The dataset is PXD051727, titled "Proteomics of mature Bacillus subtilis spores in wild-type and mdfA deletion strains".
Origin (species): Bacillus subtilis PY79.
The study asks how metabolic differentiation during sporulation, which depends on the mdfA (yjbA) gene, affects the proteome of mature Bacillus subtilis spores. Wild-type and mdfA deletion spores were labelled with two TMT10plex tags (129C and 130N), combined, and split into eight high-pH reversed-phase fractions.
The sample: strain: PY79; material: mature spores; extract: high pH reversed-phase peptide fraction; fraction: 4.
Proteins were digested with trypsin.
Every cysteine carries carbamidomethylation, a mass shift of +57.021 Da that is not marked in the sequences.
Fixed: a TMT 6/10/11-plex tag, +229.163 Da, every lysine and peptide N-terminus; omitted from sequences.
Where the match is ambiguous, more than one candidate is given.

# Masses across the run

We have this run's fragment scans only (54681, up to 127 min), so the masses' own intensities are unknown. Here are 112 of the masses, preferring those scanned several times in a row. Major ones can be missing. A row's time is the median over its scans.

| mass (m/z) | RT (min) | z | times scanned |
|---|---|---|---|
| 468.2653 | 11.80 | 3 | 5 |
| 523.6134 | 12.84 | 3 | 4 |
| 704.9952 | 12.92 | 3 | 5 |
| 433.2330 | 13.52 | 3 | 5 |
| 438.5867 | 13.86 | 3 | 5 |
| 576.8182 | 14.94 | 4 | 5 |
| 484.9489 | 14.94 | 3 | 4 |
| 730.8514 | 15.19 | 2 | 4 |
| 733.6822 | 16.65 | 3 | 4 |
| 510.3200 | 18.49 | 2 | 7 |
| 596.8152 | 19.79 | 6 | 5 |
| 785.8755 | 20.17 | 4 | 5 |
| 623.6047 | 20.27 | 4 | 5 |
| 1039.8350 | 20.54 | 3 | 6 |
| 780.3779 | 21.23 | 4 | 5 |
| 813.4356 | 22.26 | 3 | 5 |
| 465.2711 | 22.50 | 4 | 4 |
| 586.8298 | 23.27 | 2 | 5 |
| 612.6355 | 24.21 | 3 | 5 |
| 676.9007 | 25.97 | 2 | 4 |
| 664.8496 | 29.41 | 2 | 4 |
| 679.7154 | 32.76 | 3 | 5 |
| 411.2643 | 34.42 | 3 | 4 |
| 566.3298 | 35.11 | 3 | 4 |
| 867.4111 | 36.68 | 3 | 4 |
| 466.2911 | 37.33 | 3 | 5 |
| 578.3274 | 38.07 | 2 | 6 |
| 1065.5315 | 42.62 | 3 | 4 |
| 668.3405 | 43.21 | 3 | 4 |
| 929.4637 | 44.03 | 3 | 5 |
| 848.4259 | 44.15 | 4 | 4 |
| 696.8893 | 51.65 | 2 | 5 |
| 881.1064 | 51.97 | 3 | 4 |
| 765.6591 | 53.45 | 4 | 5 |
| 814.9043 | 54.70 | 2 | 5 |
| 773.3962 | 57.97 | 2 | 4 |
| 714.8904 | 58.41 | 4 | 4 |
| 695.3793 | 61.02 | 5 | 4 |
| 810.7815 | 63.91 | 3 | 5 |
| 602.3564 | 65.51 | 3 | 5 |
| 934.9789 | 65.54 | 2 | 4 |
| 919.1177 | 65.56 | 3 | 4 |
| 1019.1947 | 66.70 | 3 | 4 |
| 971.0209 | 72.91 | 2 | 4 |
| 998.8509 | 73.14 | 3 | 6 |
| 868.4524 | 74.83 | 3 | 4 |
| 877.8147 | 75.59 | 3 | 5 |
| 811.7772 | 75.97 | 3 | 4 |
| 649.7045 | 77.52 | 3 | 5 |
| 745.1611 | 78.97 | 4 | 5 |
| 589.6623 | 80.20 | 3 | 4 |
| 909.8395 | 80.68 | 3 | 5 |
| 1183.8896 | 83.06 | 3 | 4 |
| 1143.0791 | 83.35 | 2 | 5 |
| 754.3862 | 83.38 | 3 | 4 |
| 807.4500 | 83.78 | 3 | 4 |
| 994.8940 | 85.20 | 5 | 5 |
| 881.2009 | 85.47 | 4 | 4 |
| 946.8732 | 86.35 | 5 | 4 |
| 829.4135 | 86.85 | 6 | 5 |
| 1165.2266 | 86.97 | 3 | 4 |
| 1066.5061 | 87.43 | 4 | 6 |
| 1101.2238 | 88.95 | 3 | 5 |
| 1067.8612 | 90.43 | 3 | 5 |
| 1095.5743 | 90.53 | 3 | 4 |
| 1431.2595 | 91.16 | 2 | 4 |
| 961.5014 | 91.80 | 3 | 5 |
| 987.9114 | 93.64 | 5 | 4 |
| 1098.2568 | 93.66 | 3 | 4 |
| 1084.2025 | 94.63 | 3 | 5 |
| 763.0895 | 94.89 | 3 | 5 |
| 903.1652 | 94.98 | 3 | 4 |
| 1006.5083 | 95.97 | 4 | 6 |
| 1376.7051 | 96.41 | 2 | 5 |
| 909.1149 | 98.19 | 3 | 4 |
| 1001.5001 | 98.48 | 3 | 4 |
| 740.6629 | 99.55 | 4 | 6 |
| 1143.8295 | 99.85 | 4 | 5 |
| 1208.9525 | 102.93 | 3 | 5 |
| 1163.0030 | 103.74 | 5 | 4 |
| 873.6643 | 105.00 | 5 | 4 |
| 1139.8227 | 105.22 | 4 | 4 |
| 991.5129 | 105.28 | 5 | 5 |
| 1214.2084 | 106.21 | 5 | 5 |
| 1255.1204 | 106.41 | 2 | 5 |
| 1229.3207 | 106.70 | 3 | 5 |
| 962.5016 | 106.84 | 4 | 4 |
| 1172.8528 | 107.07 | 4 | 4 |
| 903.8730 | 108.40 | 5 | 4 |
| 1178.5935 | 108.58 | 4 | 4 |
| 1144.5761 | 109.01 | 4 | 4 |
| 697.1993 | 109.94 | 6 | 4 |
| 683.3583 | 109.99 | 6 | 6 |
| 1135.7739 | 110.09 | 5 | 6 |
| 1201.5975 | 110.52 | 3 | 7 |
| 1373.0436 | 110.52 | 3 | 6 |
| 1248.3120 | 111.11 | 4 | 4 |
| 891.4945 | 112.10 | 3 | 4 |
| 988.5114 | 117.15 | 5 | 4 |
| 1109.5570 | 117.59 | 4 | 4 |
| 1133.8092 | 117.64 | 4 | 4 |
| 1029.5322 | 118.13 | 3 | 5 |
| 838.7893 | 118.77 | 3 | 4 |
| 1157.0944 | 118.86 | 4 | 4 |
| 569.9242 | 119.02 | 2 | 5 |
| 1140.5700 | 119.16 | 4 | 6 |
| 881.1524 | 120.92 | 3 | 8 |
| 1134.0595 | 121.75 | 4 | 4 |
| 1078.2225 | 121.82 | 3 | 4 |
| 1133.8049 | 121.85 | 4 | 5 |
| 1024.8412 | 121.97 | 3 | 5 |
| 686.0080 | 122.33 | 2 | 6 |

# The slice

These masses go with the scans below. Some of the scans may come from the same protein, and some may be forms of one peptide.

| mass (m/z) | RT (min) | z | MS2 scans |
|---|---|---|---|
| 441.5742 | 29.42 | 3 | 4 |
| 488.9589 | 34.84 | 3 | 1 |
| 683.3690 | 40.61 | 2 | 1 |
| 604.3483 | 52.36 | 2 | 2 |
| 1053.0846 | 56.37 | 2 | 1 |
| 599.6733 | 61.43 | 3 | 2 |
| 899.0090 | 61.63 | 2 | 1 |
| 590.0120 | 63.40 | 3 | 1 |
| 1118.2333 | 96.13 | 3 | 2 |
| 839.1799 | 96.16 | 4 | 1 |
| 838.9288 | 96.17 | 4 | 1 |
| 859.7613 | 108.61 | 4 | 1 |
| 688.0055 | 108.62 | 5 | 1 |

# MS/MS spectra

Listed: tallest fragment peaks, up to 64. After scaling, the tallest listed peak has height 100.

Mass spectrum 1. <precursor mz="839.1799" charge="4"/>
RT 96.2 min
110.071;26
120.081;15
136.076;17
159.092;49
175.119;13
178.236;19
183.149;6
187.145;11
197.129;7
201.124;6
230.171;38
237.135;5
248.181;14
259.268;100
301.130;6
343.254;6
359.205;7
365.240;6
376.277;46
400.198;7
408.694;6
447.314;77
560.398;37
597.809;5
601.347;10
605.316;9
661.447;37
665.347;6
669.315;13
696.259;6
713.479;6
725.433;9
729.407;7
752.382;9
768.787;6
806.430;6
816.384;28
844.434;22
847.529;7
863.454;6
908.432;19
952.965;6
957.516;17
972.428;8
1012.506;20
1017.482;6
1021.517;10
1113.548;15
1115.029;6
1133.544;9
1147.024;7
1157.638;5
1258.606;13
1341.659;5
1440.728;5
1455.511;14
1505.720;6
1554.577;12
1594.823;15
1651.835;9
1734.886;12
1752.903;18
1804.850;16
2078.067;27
Leading candidate: YM[+15.9949]EFPVTYEVYHVESGDTLWTIAK isolated at M+1 (confidence 90%)
Assigned peaks:
  447.314 y_2
  159.092 imm(W)
  376.277 y_1
  230.171 tag ion
  661.447 y_4
  560.398 y_3
  816.384 b_4
  110.071 imm(H)
  1012.506 b_6
  136.076 imm(Y)
  1804.850 b_12
  120.081 imm(F)
  1113.548 b_7
  669.315 b_3
  1258.606 b_8-H2O
  605.316 b_3-CH4SO
  752.382 b_4-CH4SO
  847.529 y_5
  197.129 int PV
  400.198 int VYH
  301.130 int YH
  365.240 a_1
  201.124 int VT
  1341.659 b_9-CH4SO
  237.135 int HV
  1440.728 b_10-CH4SO

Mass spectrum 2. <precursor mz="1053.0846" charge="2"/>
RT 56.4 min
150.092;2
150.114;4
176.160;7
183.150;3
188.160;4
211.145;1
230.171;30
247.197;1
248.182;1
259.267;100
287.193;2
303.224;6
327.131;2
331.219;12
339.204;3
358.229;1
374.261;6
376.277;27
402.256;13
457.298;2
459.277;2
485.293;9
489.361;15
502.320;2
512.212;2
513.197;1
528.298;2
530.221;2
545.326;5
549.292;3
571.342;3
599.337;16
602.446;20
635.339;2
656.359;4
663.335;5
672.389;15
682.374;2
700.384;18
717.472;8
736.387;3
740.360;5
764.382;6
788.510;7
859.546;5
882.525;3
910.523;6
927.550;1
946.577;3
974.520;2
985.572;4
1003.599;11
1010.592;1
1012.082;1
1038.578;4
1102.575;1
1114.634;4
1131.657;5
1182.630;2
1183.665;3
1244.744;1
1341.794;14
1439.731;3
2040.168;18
Leading candidate: TAM[+15.9949]NTPIQGSAADIIK (confidence 99%)
Assigned peaks:
  230.171 tag ion
  376.277 y_1
  602.446 y_3
  700.384 b_5-CH4SO
  599.337 b_4-CH4SO
  489.361 y_2
  1341.794 y_11
  402.256 b_2
  331.219 b_1
  1003.599 y_8
  485.293 b_3-CH4SO
  717.472 y_4
  788.510 y_5
  910.523 b_7-CH4SO
  374.261 a_2
  764.382 b_5
  303.224 a_1
  1131.657 y_9
  859.546 y_6
  663.335 b_4
  1038.578 b_8-CH4SO
  1114.634 y_9-NH3
  736.387 a_5
  339.204 int PIQ
  1439.731 b_13-CH4SO
  549.292 b_3
  946.577 y_7
  974.520 b_7
  1182.630 b_10-CH4SO
  635.339 a_4
  1244.744 y_10
  1102.575 b_8

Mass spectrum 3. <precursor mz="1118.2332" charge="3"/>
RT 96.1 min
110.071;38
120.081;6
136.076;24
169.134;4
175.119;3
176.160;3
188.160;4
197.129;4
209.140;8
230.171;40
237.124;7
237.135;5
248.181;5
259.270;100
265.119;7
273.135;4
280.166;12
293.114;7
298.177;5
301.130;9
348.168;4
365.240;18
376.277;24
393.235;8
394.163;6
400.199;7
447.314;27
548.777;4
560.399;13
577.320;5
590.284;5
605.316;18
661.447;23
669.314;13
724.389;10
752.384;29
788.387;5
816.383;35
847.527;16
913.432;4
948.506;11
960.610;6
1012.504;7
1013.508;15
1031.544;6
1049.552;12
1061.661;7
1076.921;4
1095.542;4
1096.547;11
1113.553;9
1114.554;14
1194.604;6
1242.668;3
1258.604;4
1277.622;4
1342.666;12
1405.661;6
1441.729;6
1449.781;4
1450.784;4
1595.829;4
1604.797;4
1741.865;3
Leading candidate: YM[+15.9949]EFPVTYEVYHVESGDTLWTIAK (confidence 99%)
Assigned peaks:
  230.171 tag ion
  110.071 imm(H)
  816.383 b_4
  752.384 b_4-CH4SO
  447.314 y_2
  376.277 y_1
  136.076 imm(Y)
  661.447 y_4
  365.240 a_1
  605.316 b_3-CH4SO
  847.527 y_5
  560.399 y_3
  669.314 b_3
  1049.552 b_7-CH4SO
  280.166 int PVT-H2O
  948.506 b_6-CH4SO
  301.130 int YH
  1113.553 b_7
  393.235 b_1
  209.140 int HV-CO
  293.114 int YE
  237.124 int TY-CO
  1012.504 b_6
  400.199 int VYH
  265.119 int TY
  1061.661 y_7
  394.163 int TYE
  960.610 y_6
  120.081 imm(F)
  1405.661 b_9
  788.387 a_4
  590.284 int PVTYE
  298.177 int PVT
  237.135 int HV
  1095.542 b_7-H2O
  169.134 int PV-CO
  1258.604 b_8-H2O
  913.432 b_5
  197.129 int PV
  273.135 int YH-CO
  1450.784 y_11+i
  1449.781 y_11

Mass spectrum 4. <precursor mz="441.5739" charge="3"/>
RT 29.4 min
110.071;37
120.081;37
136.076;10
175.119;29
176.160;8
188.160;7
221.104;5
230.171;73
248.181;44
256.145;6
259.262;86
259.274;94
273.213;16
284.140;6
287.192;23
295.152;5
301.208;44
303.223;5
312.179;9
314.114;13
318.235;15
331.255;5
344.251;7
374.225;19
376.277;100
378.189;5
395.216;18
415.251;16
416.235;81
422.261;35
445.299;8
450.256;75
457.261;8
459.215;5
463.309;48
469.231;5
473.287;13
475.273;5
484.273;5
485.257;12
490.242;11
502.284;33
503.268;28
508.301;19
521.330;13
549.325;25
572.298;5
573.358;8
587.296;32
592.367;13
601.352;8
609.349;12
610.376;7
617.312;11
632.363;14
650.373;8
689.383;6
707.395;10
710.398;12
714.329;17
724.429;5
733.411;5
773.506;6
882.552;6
Leading candidate: GYVTTLM[+15.9949]HR (confidence 99%)
Assigned peaks:
  450.256 b_2
  230.171 tag ion
  110.071 imm(H)
  422.261 a_2
  175.119 y_1
  549.325 b_3
  287.192 b_1
  508.301 y_4-CH4SO
  395.216 y_3-CH4SO
  632.363 b_4-H2O
  521.330 a_3
  609.349 y_5-CH4SO
  710.398 y_6-CH4SO
  136.076 imm(Y)
  312.179 y_2
  650.373 b_4
  733.411 b_5-H2O
  459.215 y_3
  572.298 y_4
  295.152 y_2-NH3

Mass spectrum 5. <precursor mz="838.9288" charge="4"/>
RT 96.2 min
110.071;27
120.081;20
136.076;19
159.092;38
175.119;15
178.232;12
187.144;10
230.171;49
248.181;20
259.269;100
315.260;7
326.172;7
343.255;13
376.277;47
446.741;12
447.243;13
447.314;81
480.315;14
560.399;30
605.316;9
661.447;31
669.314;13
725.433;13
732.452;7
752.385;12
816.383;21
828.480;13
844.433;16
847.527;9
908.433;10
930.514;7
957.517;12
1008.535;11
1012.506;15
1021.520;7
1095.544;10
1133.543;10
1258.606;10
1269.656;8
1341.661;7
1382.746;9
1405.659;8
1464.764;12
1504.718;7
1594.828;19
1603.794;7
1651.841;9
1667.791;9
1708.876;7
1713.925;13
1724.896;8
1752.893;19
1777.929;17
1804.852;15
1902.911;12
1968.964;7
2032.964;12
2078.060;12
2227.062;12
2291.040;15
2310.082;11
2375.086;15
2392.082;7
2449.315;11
The same neutral mass as scan 3, in a different charge state and at about the same time. The peaks in common include scan 3's b_4, b_6, b_9, y_1, y_2, y_3, y_4 and y_5.
Leading candidate: YM[+15.9949]EFPVTYEVYHVESGDTLWTIAK (confidence 99%)
Assigned peaks:
  447.314 y_2
  230.171 tag ion
  376.277 y_1
  159.092 imm(W)
  661.447 y_4
  560.399 y_3
  110.071 imm(H)
  816.383 b_4
  120.081 imm(F)
  136.076 imm(Y)
  1012.506 b_6
  2375.086 b_18-H2O
  1804.852 b_12
  669.314 b_3
  2032.964 b_14
  752.385 b_4-CH4SO
  1095.544 b_7-H2O
  1258.606 b_8-H2O
  605.316 b_3-CH4SO
  1667.791 b_11
  847.527 y_5
  1405.659 b_9
  1968.964 b_14-CH4SO
  1603.794 b_11-CH4SO
  1504.718 b_10
  1341.661 b_9-CH4SO

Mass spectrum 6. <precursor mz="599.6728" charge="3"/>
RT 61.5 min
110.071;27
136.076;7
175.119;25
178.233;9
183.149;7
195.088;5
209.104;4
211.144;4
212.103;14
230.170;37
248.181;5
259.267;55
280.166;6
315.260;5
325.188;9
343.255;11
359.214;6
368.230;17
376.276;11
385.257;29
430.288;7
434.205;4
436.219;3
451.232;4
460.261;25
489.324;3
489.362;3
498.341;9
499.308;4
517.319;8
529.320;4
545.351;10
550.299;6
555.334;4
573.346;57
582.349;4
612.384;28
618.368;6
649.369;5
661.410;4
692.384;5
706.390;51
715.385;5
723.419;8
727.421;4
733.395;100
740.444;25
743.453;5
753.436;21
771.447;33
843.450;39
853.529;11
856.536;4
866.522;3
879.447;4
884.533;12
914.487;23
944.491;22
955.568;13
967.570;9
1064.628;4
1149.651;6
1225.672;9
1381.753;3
Leading candidate: LSSTDPNLQNIPIR (confidence 99%)
Assigned peaks:
  733.395 b_5
  230.170 tag ion
  385.257 y_3
  612.384 y_5
  740.444 y_6
  175.119 y_1
  944.491 b_7
  368.230 y_3-NH3
  343.255 b_1
  853.529 y_7
  967.570 y_8
  325.188 int PNL
  498.341 y_4
  517.319 b_3
  723.419 y_6-NH3
  430.288 b_2
  618.368 b_4
  715.385 b_5-H2O
  315.260 a_1
  499.308 b_3-H2O
  1064.628 y_9
  489.324 a_3

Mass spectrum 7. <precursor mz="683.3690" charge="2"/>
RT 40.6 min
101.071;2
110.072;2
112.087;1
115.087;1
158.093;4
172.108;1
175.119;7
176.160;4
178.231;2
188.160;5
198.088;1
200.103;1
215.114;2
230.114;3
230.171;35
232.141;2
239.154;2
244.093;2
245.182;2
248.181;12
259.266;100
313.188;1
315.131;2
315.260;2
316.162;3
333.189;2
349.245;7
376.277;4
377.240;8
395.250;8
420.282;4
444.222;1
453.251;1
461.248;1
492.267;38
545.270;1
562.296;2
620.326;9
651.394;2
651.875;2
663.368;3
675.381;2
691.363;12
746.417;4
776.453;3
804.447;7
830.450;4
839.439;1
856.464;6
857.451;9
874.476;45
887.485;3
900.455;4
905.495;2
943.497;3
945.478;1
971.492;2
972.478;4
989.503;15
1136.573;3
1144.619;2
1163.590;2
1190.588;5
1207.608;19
Leading candidate: FN[+0.9840]QALTQTGR (confidence 99%)
Assigned peaks:
  874.476 y_8
  492.267 b_2
  230.171 tag ion
  989.503 y_9
  691.363 b_4
  620.326 b_3
  857.451 y_8-NH3
  377.240 b_1
  175.119 y_1
  349.245 a_1
  804.447 b_5
  856.464 y_8-H2O
  972.478 y_9-NH3
  746.417 y_7
  158.093 y_1-NH3
  230.114 int TQ
  663.368 a_4
  316.162 y_3-NH3
  776.453 a_5
  887.485 b_6-H2O
  562.296 y_5
  905.495 b_6
  315.131 int N[+0.9840]QA
  244.093 int N[+0.9840]Q
  675.381 y_6
  215.114 y_2-NH3
  232.141 y_2
  101.071 imm(Q)
  971.492 y_9-H2O
  333.189 y_3
  461.248 y_4
  313.188 int QAL
  112.087 imm(R-NH3)
  200.103 int QA
  444.222 y_4-NH3
  545.270 y_5-NH3
  172.108 int QA-CO

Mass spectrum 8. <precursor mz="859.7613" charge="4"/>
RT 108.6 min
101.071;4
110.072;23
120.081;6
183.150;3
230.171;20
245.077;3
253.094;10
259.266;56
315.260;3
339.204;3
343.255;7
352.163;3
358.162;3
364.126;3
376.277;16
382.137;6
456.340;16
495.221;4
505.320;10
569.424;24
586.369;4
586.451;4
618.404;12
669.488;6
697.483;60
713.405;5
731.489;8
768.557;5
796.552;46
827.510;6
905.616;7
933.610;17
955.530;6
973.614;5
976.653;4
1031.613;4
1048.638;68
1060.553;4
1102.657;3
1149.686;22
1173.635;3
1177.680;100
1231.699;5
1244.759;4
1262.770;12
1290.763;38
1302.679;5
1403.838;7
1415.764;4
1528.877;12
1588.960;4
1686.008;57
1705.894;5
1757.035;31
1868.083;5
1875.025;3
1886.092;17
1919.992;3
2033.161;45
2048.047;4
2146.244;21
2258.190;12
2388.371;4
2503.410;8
Leading candidate: LLLQVHDELIFEAPKEEIEILEK (confidence 90%)
Assigned peaks:
  1177.680 b_8
  1048.638 b_7
  697.483 b_4
  1686.008 y_10
  796.552 b_5
  2033.161 y_13
  1290.763 b_9
  1757.035 y_11
  569.424 b_3
  110.072 imm(H)
  1149.686 a_8
  2146.244 y_14
  230.171 tag ion
  933.610 b_6
  1886.092 y_12
  456.340 b_2
  376.277 y_1
  618.404 y_3
  1262.770 a_9
  253.094 int HD
  505.320 y_2
  2503.410 y_17
  731.489 y_4
  1403.838 b_10
  343.255 b_1
  905.616 a_6
  382.137 int HDE
  955.530 int PKEEIE
  120.081 imm(F)
  669.488 a_4
  768.557 a_5
  973.614 y_6
  1868.083 y_12-H2O
  1231.699 y_8
  713.405 int PKEE
  495.221 int HDEL
  2388.371 y_16
  1031.613 b_7-NH3
  101.071 imm(Q)
  1588.960 y_9
  1102.657 y_7
  364.126 int HDE-H2O
  315.260 a_1
  358.162 int DEL
  352.163 int VHD
  245.077 int DE

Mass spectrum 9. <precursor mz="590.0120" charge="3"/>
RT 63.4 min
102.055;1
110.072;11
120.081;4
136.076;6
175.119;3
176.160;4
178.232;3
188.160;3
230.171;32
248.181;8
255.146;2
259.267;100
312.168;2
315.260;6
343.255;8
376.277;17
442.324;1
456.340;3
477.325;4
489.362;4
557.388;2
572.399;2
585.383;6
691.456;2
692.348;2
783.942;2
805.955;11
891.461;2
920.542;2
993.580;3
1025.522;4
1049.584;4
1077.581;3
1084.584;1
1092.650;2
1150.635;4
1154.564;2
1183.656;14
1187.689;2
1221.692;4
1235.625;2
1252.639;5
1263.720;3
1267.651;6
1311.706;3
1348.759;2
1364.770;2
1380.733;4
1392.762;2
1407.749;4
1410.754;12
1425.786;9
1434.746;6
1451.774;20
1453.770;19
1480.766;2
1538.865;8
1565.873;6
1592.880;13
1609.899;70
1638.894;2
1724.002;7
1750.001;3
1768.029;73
Leading candidate: LIEFTSMDLIK (confidence 35%)
Assigned peaks:
  1768.029 prec
  230.171 tag ion
  376.277 y_1
  1183.656 y_8
  1425.786 y_10
  343.255 b_1
  315.260 a_1
  585.383 b_3
  120.081 imm(F)
  489.362 y_2
  456.340 b_2
  1392.762 b_10
  1364.770 a_10
  557.388 a_3
  102.055 imm(E)

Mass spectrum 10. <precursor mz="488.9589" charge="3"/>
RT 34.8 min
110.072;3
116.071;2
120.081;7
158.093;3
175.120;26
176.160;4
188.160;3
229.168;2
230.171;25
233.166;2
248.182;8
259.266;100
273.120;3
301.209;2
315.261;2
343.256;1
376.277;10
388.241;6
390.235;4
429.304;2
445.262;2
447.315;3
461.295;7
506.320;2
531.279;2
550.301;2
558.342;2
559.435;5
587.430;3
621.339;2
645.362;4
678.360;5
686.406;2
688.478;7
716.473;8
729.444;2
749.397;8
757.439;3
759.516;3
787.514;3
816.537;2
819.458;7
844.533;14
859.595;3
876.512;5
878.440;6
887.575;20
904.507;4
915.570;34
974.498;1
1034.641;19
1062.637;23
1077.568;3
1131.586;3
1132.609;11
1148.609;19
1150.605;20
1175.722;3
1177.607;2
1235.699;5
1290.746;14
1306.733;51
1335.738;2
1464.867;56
Leading candidate: KEAGAFIDR (confidence 99%)
Assigned peaks:
  1464.867 prec
  915.570 b_5
  175.120 y_1
  230.171 tag ion
  1062.637 b_6
  887.575 a_5
  1034.641 a_6
  1290.746 b_8
  844.533 b_4
  716.473 b_2
  749.397 y_7
  688.478 a_2
  120.081 imm(F)
  878.440 y_8
  559.435 a_1
  678.360 y_6
  787.514 b_3
  273.120 y_2-NH3
  158.093 y_1-NH3
  587.430 b_1
  759.516 a_3
  1175.722 b_7
  550.301 y_4
  621.339 y_5
  816.537 a_4

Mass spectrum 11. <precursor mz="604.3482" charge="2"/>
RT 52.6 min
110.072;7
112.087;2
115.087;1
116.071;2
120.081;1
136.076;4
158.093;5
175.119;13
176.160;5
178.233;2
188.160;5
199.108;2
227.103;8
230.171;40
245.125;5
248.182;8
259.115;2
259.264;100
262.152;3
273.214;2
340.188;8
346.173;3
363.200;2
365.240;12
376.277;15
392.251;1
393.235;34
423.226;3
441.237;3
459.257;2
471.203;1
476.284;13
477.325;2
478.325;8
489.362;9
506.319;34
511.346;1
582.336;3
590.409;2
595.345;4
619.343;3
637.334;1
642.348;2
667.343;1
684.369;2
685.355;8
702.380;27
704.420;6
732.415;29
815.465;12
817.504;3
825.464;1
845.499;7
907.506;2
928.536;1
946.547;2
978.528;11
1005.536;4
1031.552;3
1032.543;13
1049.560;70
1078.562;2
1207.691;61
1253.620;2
Leading candidate: YIPELTSR (confidence 99%)
Assigned peaks:
  1207.691 prec
  230.171 tag ion
  393.235 b_1
  506.319 b_2
  732.415 b_4
  702.380 y_6
  175.119 y_1
  476.284 y_4
  365.240 a_1
  815.465 y_7
  478.325 a_2
  685.355 y_6-NH3
  340.188 int IPE
  845.499 b_5
  704.420 a_4
  158.093 y_1-NH3
  245.125 y_2-NH3
  595.345 prec-H2O²⁺
  136.076 imm(Y)
  262.152 y_2
  441.237 int PELT
  817.504 a_5
  346.173 y_3-NH3
  459.257 y_4-NH3
  363.200 y_3
  946.547 b_6
  684.369 y_6-H2O
  112.087 imm(R-NH3)
  928.536 b_6-H2O

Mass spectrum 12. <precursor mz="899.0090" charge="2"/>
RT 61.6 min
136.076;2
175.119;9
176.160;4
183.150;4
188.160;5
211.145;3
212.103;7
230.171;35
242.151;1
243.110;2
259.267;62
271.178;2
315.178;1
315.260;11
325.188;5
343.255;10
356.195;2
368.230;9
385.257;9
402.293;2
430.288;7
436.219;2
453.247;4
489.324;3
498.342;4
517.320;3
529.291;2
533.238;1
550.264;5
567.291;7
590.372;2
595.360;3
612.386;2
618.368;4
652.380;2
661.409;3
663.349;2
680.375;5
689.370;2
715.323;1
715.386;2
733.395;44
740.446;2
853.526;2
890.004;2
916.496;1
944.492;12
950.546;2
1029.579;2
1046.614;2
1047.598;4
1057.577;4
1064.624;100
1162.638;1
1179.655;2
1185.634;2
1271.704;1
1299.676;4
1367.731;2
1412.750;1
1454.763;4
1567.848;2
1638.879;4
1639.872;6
Same neutral mass as scan 6, at another charge and at about the same time. The peaks in common include scan 6's b_7, y_1, y_3, y_4, y_5, y_6, y_7 and y_9.
Leading candidate: LSSTDPNLQNIPIR (confidence 99%)
Assigned peaks:
  1064.624 y_9
  733.395 b_5
  230.171 tag ion
  944.492 b_7
  315.260 a_1
  343.255 b_1
  368.230 y_3-NH3
  175.119 y_1
  385.257 y_3
  212.103 int PN
  430.288 b_2
  567.291 int PNLQN
  325.188 int PNL
  680.375 int PNLQNI
  183.150 int IP-CO
  453.247 int PNLQ
  1047.598 y_9-NH3
  1454.763 y_13
  498.342 y_4
  1057.577 b_8
  618.368 b_4
  1299.676 b_10
  517.320 b_3
  489.324 a_3
  211.145 int IP
  595.360 y_5-NH3
  1179.655 y_10
  853.526 y_7
  740.446 y_6
  356.195 int NLQ
  950.546 y_8-NH3
  1367.731 y_12
  243.110 int QN
  715.386 b_5-H2O
  590.372 a_4
  402.293 a_2
  612.386 y_5
  1029.579 a_8
  1185.634 b_9
  890.004 prec-H2O²⁺
  271.178 y_2-NH3
  916.496 a_7
  242.151 int LQ
  1412.750 b_11

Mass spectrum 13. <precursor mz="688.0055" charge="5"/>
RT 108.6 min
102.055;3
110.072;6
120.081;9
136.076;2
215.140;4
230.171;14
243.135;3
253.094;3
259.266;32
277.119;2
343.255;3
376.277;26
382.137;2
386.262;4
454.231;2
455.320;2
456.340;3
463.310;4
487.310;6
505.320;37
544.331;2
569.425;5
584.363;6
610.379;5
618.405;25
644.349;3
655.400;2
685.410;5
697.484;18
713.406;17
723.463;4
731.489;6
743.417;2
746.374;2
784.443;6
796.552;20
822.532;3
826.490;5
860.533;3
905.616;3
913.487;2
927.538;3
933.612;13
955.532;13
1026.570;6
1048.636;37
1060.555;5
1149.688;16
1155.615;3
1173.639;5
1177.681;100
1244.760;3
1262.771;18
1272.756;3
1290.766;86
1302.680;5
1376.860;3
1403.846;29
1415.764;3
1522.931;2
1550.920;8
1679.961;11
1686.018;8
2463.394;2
The same neutral mass as scan 8, in a different charge state and at about the same time. Recurring here: scan 8's b_8, b_9, b_10, y_1, y_2, y_3, y_4 and y_10.
Leading candidate: LLLQVHDELIFEAPKEEIEILEK (confidence 99%)
Assigned peaks:
  1177.681 b_8
  1290.766 b_9
  505.320 y_2
  1048.636 b_7
  1403.846 b_10
  376.277 y_1
  618.405 y_3
  796.552 b_5
  697.484 b_4
  1262.771 a_9
  713.406 int PKEE
  1149.688 a_8
  230.171 tag ion
  933.612 b_6
  955.532 int PKEEIE
  1679.961 b_12
  120.081 imm(F)
  1550.920 b_11
  1686.018 y_10
  584.363 int PKE
  487.310 y_6²⁺
  110.072 imm(H)
  731.489 y_4
  569.425 b_3
  826.490 int PKEEI
  215.140 int EL-CO
  102.055 imm(E)
  1272.756 b_9-H2O
  905.616 a_6
  253.094 int HD
  243.135 int EL
  343.255 b_1
  860.533 y_5
  456.340 b_2
  455.320 int PK
  2463.394 b_17
  277.119 int FE
  382.137 int HDE
  1522.931 a_11
  655.400 int EAPK

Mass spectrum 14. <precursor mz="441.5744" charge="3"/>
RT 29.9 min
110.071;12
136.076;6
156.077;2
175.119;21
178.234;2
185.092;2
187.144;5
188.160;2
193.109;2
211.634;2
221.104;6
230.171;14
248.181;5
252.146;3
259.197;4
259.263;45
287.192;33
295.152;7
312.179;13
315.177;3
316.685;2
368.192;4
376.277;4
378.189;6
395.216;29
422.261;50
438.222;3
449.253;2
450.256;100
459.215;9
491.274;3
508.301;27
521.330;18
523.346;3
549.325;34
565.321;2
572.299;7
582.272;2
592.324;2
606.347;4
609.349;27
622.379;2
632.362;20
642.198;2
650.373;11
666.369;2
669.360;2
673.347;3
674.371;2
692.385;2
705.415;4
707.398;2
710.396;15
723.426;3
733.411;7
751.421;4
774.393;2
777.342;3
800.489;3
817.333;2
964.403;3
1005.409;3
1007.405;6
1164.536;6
Same precursor as scan 4 and at about the same time. Shared peaks include that scan's b_1, b_2, b_3, b_4, y_1, y_2, y_3 and y_4.
Leading candidate: GYVTTLM[+15.9949]HR (confidence 99%)
Assigned peaks:
  450.256 b_2
  422.261 a_2
  549.325 b_3
  287.192 b_1
  395.216 y_3-CH4SO
  609.349 y_5-CH4SO
  508.301 y_4-CH4SO
  175.119 y_1
  632.362 b_4-H2O
  521.330 a_3
  710.396 y_6-CH4SO
  230.171 tag ion
  312.179 y_2
  110.071 imm(H)
  650.373 b_4
  459.215 y_3
  572.299 y_4
  295.152 y_2-NH3
  733.411 b_5-H2O
  136.076 imm(Y)
  751.421 b_5
  259.197 a_1
  673.347 y_5
  723.426 a_5
  774.393 y_6
  622.379 a_4

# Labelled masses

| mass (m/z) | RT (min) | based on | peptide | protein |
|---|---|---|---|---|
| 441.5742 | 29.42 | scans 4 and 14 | GYVTTLM[+15.9949]HR | polA |
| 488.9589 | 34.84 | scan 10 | KEAGAFIDR | polA |
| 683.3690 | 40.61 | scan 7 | FN[+0.9840]QALTQTGR | polA |
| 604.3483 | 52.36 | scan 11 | YIPELTSR | polA |
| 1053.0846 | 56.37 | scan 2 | TAM[+15.9949]NTPIQGSAADIIK | polA |
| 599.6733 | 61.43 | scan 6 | LSSTDPNLQNIPIR | polA |
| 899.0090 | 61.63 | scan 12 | LSSTDPNLQNIPIR | polA |
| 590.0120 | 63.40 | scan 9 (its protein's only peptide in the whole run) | LIEFTSMDLIK (only a guess) | Uncharacterized protein (A0A0D1I6N6), if the peptide is right (rests on one peptide) |
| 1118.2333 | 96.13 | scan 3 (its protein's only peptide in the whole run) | YM[+15.9949]EFPVTYEVYHVESGDTLWTIAK | ykzQ (rests on one peptide) |
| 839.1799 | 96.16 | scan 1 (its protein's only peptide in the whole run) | YM[+15.9949]EFPVTYEVYHVESGDTLWTIAK isolated at M+1 | ykzQ (rests on one peptide) |
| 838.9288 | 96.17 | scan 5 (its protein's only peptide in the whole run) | YM[+15.9949]EFPVTYEVYHVESGDTLWTIAK | ykzQ (rests on one peptide) |
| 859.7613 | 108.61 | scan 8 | LLLQVHDELIFEAPKEEIEILEK | polA |
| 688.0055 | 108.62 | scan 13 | LLLQVHDELIFEAPKEEIEILEK | polA |

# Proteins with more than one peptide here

- Scans 2, 4, 6, 7, 8, 10, 11, 12, 13 and 14: 7 peptides of DNA polymerase I (polA, O34996). These scans cover residues 610-633, 734-742, 765-773, 776-783, 794-809 and 828-850 of its 880 residues.